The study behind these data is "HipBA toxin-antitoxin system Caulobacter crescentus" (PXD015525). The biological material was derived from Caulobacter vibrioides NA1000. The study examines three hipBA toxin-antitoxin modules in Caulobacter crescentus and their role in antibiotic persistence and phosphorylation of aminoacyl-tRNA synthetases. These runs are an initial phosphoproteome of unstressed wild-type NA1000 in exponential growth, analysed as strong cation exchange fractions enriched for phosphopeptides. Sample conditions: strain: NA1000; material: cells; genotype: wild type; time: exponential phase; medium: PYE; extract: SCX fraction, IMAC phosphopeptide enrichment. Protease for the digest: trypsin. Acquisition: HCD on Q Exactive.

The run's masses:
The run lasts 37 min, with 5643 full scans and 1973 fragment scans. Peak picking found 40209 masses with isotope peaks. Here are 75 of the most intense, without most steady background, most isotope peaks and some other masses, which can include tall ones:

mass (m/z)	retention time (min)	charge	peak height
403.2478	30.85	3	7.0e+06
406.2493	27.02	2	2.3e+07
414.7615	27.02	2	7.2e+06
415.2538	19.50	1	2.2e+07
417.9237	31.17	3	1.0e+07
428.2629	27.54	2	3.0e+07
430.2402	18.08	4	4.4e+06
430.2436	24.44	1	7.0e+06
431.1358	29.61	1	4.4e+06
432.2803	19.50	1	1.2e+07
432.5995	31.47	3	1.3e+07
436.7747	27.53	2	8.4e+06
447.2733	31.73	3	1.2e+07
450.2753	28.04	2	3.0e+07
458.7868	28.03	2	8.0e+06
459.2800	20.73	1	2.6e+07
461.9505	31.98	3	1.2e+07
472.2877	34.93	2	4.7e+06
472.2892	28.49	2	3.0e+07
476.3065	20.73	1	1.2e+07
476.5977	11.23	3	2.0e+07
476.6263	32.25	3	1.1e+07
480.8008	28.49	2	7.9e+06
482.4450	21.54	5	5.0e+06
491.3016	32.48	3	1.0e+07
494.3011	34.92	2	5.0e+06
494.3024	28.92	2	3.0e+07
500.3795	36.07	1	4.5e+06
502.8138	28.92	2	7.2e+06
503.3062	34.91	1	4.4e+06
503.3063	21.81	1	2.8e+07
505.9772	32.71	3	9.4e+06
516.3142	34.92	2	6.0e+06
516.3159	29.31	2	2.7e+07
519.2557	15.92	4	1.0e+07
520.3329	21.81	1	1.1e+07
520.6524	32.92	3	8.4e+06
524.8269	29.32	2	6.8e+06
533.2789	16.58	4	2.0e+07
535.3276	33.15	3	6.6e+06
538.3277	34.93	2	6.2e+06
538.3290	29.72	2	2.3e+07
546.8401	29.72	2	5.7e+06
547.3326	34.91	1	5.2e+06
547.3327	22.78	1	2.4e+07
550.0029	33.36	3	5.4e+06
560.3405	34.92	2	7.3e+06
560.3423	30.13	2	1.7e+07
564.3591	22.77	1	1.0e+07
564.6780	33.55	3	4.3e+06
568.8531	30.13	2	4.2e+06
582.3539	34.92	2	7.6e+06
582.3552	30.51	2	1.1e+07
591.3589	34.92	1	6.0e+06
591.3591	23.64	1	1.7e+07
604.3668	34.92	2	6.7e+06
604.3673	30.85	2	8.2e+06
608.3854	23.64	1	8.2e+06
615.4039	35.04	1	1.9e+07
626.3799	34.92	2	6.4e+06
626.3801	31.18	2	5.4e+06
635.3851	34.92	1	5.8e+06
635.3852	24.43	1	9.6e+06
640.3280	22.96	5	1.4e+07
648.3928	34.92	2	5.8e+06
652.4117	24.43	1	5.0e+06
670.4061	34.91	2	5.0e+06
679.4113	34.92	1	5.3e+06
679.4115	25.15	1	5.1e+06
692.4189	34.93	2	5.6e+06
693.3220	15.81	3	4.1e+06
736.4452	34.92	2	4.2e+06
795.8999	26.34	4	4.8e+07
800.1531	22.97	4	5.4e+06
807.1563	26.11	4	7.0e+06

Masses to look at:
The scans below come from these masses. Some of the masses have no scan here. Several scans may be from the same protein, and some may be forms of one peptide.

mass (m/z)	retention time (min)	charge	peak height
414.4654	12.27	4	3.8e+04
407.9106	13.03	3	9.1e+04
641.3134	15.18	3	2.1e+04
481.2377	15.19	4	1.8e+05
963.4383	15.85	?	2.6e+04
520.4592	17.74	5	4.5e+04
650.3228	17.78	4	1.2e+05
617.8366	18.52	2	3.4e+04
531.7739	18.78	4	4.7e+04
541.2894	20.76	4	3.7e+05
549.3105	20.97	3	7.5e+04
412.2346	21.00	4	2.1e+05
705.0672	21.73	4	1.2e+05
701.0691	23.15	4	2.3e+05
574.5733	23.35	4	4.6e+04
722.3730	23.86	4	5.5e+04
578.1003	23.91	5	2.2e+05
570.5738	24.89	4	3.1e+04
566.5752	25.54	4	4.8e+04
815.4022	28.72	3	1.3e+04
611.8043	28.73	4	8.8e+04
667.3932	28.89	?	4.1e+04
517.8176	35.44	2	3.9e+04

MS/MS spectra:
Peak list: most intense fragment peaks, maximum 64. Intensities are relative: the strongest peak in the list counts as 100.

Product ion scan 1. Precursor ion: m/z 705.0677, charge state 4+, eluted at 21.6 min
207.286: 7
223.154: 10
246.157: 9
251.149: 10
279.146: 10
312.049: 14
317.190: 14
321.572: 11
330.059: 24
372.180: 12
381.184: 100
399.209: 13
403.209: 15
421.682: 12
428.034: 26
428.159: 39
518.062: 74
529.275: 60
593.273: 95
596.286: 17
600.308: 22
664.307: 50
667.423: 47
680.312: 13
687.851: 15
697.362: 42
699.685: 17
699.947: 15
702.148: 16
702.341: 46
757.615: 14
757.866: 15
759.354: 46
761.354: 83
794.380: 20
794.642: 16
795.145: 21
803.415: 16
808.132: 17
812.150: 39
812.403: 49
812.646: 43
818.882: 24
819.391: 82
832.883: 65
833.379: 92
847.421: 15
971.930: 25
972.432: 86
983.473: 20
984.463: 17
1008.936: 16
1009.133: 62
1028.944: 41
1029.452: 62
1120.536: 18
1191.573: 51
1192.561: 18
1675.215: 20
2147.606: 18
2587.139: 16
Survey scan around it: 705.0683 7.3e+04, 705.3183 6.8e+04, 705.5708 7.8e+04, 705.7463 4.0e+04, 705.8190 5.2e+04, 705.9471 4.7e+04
Suggested sequence: VGEFHYLHHAPDGGFYDNPAEM(ox)AAR, probability 99%
From: N-formimino-L-glutamate deiminase (CCNA_01012, A0A0H3C6Y1)
Fragment annotation: {"381.184": "y7²⁺", "593.273": "y5", "833.379": "b15²⁺+i", "972.432": "y9-H2O", "761.354": "y7", "832.883": "b15²⁺", "1029.452": "b18²⁺+i", "529.275": "y5-CH4SO", "1191.573": "b10", "664.307": "y6", "759.354": "b14²⁺", "702.341": "b12²⁺", "697.362": "y7-CH4SO", "1028.944": "b18²⁺", "971.930": "b17²⁺", "600.308": "y6-CH4SO", "983.473": "b8", "1120.536": "b9", "596.286": "b10²⁺", "317.190": "y3", "372.180": "y7-H2O²⁺", "246.157": "y2"}

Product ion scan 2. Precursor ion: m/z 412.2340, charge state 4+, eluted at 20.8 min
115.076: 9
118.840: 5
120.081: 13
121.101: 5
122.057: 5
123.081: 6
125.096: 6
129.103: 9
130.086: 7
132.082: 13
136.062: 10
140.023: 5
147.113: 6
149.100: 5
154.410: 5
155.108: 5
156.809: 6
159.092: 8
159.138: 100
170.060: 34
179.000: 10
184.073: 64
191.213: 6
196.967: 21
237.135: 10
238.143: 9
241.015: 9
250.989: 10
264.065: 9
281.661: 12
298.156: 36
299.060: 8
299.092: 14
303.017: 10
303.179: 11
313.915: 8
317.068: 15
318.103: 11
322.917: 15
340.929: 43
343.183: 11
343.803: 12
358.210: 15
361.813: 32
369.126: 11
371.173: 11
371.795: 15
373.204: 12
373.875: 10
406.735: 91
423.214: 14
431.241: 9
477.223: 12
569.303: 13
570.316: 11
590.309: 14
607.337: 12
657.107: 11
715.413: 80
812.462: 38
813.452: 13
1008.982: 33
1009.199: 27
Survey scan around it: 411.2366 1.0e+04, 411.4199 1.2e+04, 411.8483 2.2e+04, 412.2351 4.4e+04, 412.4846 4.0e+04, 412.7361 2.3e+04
Suggested sequence: WVHAILNPPSRLDK, probability 90%
From: DUF3052 domain-containing protein (CCNA_02657, A0A0H3CB58)
Fragment annotation: {"406.735": "y7²⁺", "715.413": "y6", "812.462": "y7", "358.210": "y6²⁺", "423.214": "b3", "569.303": "internal PSRLD", "607.337": "b5", "129.103": "y1-H2O", "159.092": "Imm-W", "130.086": "y1-NH3", "147.113": "y1"}

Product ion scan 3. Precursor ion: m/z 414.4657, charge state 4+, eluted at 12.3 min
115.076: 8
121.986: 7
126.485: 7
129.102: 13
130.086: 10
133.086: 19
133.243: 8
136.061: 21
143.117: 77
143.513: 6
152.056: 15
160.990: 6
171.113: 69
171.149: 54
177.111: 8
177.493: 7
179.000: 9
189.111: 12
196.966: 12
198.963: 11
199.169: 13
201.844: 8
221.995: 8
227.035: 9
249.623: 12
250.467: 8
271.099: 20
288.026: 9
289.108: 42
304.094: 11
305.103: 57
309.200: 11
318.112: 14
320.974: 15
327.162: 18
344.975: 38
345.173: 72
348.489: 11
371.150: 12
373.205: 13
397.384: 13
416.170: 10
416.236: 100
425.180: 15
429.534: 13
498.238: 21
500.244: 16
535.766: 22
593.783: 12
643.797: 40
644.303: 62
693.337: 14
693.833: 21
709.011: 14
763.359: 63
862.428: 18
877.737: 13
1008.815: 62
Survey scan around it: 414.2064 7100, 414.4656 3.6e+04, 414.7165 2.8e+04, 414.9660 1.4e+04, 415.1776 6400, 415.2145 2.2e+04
Suggested sequence: VAVVTDAHVGAHHGER, probability 99%
From: 3-dehydroquinate synthase (aroB, B8H332)
Fragment annotation: {"143.117": "a2", "171.113": "b2", "763.359": "y7", "644.303": "y12²⁺+i", "643.797": "y12²⁺", "535.766": "y10²⁺", "498.238": "y4", "693.833": "y13²⁺+i", "862.428": "y8", "500.244": "y9²⁺", "693.337": "y13²⁺", "429.534": "y12³⁺", "249.623": "y4²⁺"}

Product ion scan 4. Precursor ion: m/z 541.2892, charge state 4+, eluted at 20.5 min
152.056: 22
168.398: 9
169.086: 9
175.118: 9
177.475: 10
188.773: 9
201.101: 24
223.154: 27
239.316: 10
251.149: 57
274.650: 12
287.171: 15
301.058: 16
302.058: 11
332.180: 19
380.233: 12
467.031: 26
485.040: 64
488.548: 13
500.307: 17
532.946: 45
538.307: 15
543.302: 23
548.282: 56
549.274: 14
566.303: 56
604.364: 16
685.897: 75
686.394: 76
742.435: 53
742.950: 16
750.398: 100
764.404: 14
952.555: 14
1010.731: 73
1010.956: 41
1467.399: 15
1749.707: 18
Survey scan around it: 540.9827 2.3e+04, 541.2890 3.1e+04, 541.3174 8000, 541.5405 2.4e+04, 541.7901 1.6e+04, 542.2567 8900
Suggested sequence: AGRPPSPPESGPRFPAVDLSK, probability 45%
From: Zn-dependent hydrolase, glyoxalase II family (CCNA_00483, A0A0H3C6Y7), if the peptide is right
Fragment annotation: {"750.398": "y14²⁺", "566.303": "b6", "532.946": "y15³⁺", "332.180": "b7²⁺", "538.307": "a6", "549.274": "b6-NH3", "274.650": "b6-H2O²⁺"}

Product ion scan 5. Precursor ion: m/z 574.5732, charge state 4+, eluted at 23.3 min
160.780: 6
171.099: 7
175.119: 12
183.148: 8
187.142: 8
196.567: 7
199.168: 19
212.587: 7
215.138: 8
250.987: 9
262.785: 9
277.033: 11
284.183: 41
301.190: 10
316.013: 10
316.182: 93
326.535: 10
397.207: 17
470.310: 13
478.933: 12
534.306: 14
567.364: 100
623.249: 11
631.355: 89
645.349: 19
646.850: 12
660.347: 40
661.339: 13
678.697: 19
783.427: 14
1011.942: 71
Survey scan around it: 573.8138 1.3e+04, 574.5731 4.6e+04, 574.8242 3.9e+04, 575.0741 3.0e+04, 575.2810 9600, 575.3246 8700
Suggested sequence: M(ox)AATRLPGKPLADIGGVPM(ox)IVR, probability 60%
From: 3-deoxy-manno-octulosonate cytidylyltransferase (CCNA_03029, A0A0H3CB80), if the peptide is right
Fragment annotation: {"567.364": "y5-CH4SO", "316.182": "y5²⁺", "631.355": "y5", "284.183": "y5-CH4SO²⁺", "660.347": "b6", "397.207": "internal PLAD", "534.306": "y4", "783.427": "b16²⁺", "470.310": "y4-CH4SO", "175.119": "y1"}

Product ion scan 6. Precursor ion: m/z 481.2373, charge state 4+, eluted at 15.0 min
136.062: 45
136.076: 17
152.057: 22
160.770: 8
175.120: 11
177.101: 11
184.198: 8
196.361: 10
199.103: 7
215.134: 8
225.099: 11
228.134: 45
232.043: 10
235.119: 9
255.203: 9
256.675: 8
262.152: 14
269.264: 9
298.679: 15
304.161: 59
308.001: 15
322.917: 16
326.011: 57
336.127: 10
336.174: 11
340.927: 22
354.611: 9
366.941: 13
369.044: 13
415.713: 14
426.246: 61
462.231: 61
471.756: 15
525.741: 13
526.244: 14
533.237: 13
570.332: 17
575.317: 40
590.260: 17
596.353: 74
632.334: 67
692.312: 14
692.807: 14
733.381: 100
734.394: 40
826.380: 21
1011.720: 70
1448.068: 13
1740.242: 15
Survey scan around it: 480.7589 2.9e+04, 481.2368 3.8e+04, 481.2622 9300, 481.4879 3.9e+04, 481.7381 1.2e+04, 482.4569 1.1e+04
Suggested sequence: TRPALGFESHGVHNDER, probability 99%
From: DUF1330 domain-containing protein (CCNA_01232, A0A0H3C8Y6)
Fragment annotation: {"596.353": "b6", "426.246": "b4", "304.161": "y2", "826.380": "y7", "590.260": "y10²⁺", "298.679": "b6²⁺", "526.244": "y9²⁺+i", "692.312": "y12²⁺", "525.741": "y9²⁺", "533.237": "y4", "175.120": "y1"}

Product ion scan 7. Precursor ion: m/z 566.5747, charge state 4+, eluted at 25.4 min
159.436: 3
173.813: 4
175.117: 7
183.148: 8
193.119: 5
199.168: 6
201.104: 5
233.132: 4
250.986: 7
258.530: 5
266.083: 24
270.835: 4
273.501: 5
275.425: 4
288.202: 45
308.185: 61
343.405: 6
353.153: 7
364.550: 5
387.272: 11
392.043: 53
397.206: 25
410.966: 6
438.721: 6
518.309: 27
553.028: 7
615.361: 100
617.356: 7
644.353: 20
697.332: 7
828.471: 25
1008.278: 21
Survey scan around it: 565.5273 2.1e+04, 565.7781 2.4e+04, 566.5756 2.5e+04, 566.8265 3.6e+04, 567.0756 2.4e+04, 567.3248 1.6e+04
Suggested sequence: MAATRLPGKPLADIGGVPMIVR, probability 90%
From: 3-deoxy-manno-octulosonate cytidylyltransferase (CCNA_03029, A0A0H3CB80)
Fragment annotation: {"615.361": "y5", "308.185": "y5²⁺", "518.309": "y4", "397.206": "internal PLAD", "828.471": "y8", "644.353": "b6", "387.272": "y3", "175.117": "y1"}

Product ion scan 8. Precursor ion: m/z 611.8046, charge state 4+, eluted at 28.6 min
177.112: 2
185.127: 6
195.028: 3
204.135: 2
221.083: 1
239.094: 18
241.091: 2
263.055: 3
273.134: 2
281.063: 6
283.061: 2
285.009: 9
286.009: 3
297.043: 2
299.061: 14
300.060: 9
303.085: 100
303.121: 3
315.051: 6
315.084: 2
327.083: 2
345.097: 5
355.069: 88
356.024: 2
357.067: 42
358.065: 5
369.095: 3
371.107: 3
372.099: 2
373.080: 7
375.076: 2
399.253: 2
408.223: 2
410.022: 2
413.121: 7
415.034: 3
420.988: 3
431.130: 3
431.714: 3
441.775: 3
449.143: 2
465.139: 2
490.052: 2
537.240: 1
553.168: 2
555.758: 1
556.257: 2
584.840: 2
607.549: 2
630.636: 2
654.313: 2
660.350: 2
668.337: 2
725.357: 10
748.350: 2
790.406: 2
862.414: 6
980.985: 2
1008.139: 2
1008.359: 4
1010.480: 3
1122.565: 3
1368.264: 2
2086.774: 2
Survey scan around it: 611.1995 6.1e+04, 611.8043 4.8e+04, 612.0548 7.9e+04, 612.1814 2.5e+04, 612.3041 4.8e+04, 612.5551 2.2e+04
Suggested sequence: IANWADGHFNPVLFHGPYGFGK, probability 90%
From: Chromosomal replication initiator protein DnaA (dnaA, B8GWW5)
Fragment annotation: {"725.357": "y7", "862.414": "y8", "185.127": "b2", "1122.565": "y10", "1010.480": "b18-NH3²⁺", "431.714": "y8²⁺", "668.337": "y6", "408.223": "y4", "790.406": "y14²⁺", "204.135": "y2", "607.549": "p-NH3⁴⁺"}

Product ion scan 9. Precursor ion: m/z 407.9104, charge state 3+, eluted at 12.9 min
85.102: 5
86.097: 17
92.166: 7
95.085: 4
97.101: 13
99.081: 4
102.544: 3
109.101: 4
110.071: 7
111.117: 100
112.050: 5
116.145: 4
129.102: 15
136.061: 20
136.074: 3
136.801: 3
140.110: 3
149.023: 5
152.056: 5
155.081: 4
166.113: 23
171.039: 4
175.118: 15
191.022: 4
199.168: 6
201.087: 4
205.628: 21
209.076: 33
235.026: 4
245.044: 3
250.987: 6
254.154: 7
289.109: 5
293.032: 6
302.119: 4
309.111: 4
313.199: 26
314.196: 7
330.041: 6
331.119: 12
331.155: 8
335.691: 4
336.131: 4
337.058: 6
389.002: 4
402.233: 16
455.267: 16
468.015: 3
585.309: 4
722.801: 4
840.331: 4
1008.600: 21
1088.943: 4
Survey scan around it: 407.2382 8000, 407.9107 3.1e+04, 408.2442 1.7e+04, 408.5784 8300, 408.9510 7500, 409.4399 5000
Suggested sequence: RGVPPIAAERR, probability 70%
From: NADP-dependent malic enzyme (CCNA_02704, A0A0H3CCV7), if the peptide is right
Fragment annotation: {"313.199": "b3", "166.113": "y2²⁺", "205.628": "b4²⁺", "1008.600": "y9", "86.097": "Imm-L/I", "402.233": "p-NH3³⁺", "455.267": "y8²⁺", "175.118": "y1", "254.154": "b5²⁺", "314.196": "y2-NH3", "585.309": "y5-NH3"}

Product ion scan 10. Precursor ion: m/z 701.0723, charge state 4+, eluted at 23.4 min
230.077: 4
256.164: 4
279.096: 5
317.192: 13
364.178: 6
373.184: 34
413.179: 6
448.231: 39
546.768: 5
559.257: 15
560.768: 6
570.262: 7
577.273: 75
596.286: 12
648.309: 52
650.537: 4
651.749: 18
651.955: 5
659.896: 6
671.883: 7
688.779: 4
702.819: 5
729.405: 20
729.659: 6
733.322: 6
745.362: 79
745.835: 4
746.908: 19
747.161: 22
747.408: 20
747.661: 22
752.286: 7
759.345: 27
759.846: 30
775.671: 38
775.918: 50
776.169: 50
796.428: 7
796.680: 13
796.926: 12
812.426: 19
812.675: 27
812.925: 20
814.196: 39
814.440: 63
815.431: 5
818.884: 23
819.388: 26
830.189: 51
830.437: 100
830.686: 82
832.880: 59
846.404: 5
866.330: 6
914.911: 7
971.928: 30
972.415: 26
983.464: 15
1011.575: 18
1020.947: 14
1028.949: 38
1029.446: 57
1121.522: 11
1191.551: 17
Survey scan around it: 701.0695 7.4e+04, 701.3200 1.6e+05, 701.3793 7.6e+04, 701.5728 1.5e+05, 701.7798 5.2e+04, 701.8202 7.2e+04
Against scan 1, this peptide measures about 15.98 Da lighter. Recurring here: that scan's b8, b10, b10²⁺, b14²⁺, b15²⁺, b17²⁺, b18²⁺ and y3. Moved by the same mass, divided by the ion's charge: scan 1's y7 to 745.362, y7²⁺ to 373.184.
Suggested sequence: VGEFHYLHHAPDGGFYDNPAEMAAR, probability 99%
From: N-formimino-L-glutamate deiminase (CCNA_01012, A0A0H3C6Y1)
Fragment annotation: {"745.362": "y7", "577.273": "y5", "832.880": "b15²⁺", "1029.446": "b18²⁺+i", "648.309": "y6", "448.231": "y4", "1028.949": "b18²⁺", "373.184": "y7²⁺", "971.928": "b17²⁺", "759.846": "b14²⁺+i", "759.345": "b14²⁺", "1191.551": "b10", "983.464": "b8", "559.257": "y5-H2O", "317.192": "y3", "596.286": "b10²⁺", "570.262": "b5", "364.178": "y7-H2O²⁺", "560.768": "b9²⁺", "733.322": "b6", "846.404": "b7", "230.077": "internal DGG"}

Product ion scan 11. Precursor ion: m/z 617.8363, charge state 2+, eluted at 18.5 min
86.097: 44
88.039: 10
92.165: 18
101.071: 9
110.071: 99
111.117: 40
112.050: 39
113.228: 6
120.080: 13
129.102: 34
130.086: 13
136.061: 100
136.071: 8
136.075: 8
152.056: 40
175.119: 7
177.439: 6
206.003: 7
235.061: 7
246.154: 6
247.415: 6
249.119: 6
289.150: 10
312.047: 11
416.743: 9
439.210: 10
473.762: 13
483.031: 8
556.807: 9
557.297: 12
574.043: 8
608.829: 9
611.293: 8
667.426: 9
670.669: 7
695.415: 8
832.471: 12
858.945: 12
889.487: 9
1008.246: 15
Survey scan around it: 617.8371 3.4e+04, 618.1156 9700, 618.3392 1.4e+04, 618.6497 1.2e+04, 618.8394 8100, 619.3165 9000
Suggested sequence: unidentified

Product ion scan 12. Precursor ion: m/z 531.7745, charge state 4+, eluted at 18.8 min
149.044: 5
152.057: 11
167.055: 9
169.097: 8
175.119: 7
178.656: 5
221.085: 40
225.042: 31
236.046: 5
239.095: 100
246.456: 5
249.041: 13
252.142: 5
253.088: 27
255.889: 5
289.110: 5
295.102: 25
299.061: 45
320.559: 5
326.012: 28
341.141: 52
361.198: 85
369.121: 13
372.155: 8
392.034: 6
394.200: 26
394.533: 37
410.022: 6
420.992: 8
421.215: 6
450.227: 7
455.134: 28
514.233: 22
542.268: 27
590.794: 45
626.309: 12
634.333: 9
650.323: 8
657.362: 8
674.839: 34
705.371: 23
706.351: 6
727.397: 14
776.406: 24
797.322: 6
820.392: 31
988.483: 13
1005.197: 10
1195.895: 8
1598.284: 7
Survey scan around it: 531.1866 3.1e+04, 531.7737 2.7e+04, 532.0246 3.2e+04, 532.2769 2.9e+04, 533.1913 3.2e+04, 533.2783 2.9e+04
Suggested sequence: SAPHGLAAAPAPPERPQDWR, probability 90%
From: Penicillin-binding protein (CCNA_01778, A0A0H3C880)
Fragment annotation: {"361.198": "y2", "590.794": "y9²⁺", "394.533": "y9³⁺+i", "674.839": "y11²⁺", "542.268": "y8²⁺", "394.200": "y9³⁺", "776.406": "b9", "705.371": "b8", "626.309": "y10²⁺", "634.333": "b7", "175.119": "y1", "450.227": "y11³⁺"}

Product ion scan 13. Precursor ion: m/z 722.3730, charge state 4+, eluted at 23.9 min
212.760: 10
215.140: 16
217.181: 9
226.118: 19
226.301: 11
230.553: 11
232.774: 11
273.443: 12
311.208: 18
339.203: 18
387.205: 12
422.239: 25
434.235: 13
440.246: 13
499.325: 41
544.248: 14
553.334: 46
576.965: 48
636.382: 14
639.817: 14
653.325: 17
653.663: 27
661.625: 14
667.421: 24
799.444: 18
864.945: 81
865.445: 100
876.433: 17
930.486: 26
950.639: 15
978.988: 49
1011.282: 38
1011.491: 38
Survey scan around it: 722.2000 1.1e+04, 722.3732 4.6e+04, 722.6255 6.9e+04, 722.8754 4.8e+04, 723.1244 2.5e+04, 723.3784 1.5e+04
Suggested sequence: PAGLTLVYDPMPHEQHSTIYHPAALK, probability 90%
From: Alpha/beta family hydrolase (CCNA_00345, A0A0H3C6K7)
Fragment annotation: {"865.445": "y15²⁺+i", "864.945": "y15²⁺", "978.988": "y17²⁺", "576.965": "y15³⁺", "553.334": "b6", "499.325": "y5", "930.486": "b9", "422.239": "b5-H2O", "226.118": "b3", "339.203": "b4", "799.444": "y7", "311.208": "a4", "876.433": "b24³⁺", "215.140": "internal LT", "636.382": "y6", "440.246": "b5"}

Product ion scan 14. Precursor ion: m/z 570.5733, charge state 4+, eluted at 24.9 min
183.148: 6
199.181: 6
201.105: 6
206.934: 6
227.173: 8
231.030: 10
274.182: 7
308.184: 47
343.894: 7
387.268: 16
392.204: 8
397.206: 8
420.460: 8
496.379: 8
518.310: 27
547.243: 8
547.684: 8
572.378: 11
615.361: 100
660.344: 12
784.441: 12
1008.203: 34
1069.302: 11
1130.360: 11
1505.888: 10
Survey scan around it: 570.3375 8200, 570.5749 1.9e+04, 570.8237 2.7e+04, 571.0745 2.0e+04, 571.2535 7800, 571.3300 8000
Against scan 7, this peptide measures about 15.99 Da heavier. Shared peaks include that scan's y3, y4, y5 and y5²⁺. Moved by the same mass: scan 7's b6 to 660.344.
Suggested sequence: M(ox)AATRLPGKPLADIGGVPMIVR, probability 60%
From: 3-deoxy-manno-octulosonate cytidylyltransferase (CCNA_03029, A0A0H3CB80), if the peptide is right
Fragment annotation: {"615.361": "y5", "308.184": "y5²⁺", "518.310": "y4", "387.268": "y3", "660.344": "b6", "397.206": "internal PLAD"}

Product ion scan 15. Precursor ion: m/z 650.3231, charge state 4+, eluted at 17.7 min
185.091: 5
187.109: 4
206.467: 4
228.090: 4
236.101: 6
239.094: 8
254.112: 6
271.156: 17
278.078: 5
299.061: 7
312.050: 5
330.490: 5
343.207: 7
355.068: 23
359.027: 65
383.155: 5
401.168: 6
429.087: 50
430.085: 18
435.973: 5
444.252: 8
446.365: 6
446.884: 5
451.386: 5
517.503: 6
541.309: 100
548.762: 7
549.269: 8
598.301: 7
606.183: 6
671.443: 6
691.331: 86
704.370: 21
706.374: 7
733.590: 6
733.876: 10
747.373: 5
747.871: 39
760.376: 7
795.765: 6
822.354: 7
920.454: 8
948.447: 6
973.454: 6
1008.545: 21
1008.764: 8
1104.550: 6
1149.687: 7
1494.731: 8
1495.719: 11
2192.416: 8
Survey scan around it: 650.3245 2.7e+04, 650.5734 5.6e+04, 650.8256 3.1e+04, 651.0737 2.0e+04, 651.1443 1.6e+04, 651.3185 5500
Suggested sequence: LSHAHGGVHAEVEGIPSSEYPTPAR, probability 90%
From: dTDP-4-dehydrorhamnose reductase (CCNA_01198, A0A0H3C6R2)
Fragment annotation: {"541.309": "y5", "691.331": "b14²⁺", "747.871": "b15²⁺", "704.370": "y6", "271.156": "y5²⁺", "920.454": "y8", "1494.731": "b15", "444.252": "y4", "548.762": "b11²⁺", "598.301": "b12²⁺", "343.207": "y3", "401.168": "internal PSSE", "1104.550": "y10", "185.091": "internal PS"}

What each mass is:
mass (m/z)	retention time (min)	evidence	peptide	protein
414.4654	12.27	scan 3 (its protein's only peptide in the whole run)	VAVVTDAHVGAHHGER	aroB (rests on one peptide)
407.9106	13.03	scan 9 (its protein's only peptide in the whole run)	RGVPPIAAERR (uncertain)	NADP-dependent malic enzyme (A0A0H3CCV7), if the peptide is right (rests on one peptide)
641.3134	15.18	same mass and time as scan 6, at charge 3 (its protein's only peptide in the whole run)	TRPALGFESHGVHNDER	DUF1330 domain-containing protein (A0A0H3C8Y6) (rests on one peptide)
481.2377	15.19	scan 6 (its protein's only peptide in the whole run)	TRPALGFESHGVHNDER	DUF1330 domain-containing protein (A0A0H3C8Y6) (rests on one peptide)
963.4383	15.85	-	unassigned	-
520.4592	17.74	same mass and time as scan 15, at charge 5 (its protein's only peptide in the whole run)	LSHAHGGVHAEVEGIPSSEYPTPAR	dTDP-4-dehydrorhamnose reductase (A0A0H3C6R2) (rests on one peptide)
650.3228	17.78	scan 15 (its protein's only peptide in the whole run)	LSHAHGGVHAEVEGIPSSEYPTPAR	dTDP-4-dehydrorhamnose reductase (A0A0H3C6R2) (rests on one peptide)
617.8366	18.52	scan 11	unassigned	-
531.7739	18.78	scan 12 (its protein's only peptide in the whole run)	SAPHGLAAAPAPPERPQDWR	Penicillin-binding protein (A0A0H3C880) (rests on one peptide)
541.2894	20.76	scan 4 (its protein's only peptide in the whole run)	AGRPPSPPESGPRFPAVDLSK (only a guess)	Zn-dependent hydrolase, glyoxalase II family (A0A0H3C6Y7), if the peptide is right (rests on one peptide)
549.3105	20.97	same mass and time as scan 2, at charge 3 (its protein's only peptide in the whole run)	WVHAILNPPSRLDK	DUF3052 domain-containing protein (A0A0H3CB58) (rests on one peptide)
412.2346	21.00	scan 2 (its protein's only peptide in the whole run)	WVHAILNPPSRLDK	DUF3052 domain-containing protein (A0A0H3CB58) (rests on one peptide)
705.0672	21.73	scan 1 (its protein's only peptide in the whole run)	VGEFHYLHHAPDGGFYDNPAEM(ox)AAR	N-formimino-L-glutamate deiminase (A0A0H3C6Y1) (rests on one peptide)
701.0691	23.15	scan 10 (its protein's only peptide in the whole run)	VGEFHYLHHAPDGGFYDNPAEMAAR	N-formimino-L-glutamate deiminase (A0A0H3C6Y1) (rests on one peptide)
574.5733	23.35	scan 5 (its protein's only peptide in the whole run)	M(ox)AATRLPGKPLADIGGVPM(ox)IVR (uncertain)	3-deoxy-manno-octulosonate cytidylyltransferase (A0A0H3CB80), if the peptide is right (rests on one peptide)
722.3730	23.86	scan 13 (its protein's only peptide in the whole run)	PAGLTLVYDPMPHEQHSTIYHPAALK	Alpha/beta family hydrolase (A0A0H3C6K7) (rests on one peptide)
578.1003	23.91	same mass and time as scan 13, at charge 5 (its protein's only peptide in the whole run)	PAGLTLVYDPMPHEQHSTIYHPAALK	Alpha/beta family hydrolase (A0A0H3C6K7) (rests on one peptide)
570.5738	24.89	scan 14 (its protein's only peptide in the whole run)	M(ox)AATRLPGKPLADIGGVPMIVR (uncertain)	3-deoxy-manno-octulosonate cytidylyltransferase (A0A0H3CB80), if the peptide is right (rests on one peptide)
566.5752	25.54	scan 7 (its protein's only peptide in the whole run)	MAATRLPGKPLADIGGVPMIVR	3-deoxy-manno-octulosonate cytidylyltransferase (A0A0H3CB80) (rests on one peptide)
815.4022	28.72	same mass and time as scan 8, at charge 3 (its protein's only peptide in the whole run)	IANWADGHFNPVLFHGPYGFGK	dnaA (rests on one peptide)
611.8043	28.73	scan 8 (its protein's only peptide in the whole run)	IANWADGHFNPVLFHGPYGFGK	dnaA (rests on one peptide)
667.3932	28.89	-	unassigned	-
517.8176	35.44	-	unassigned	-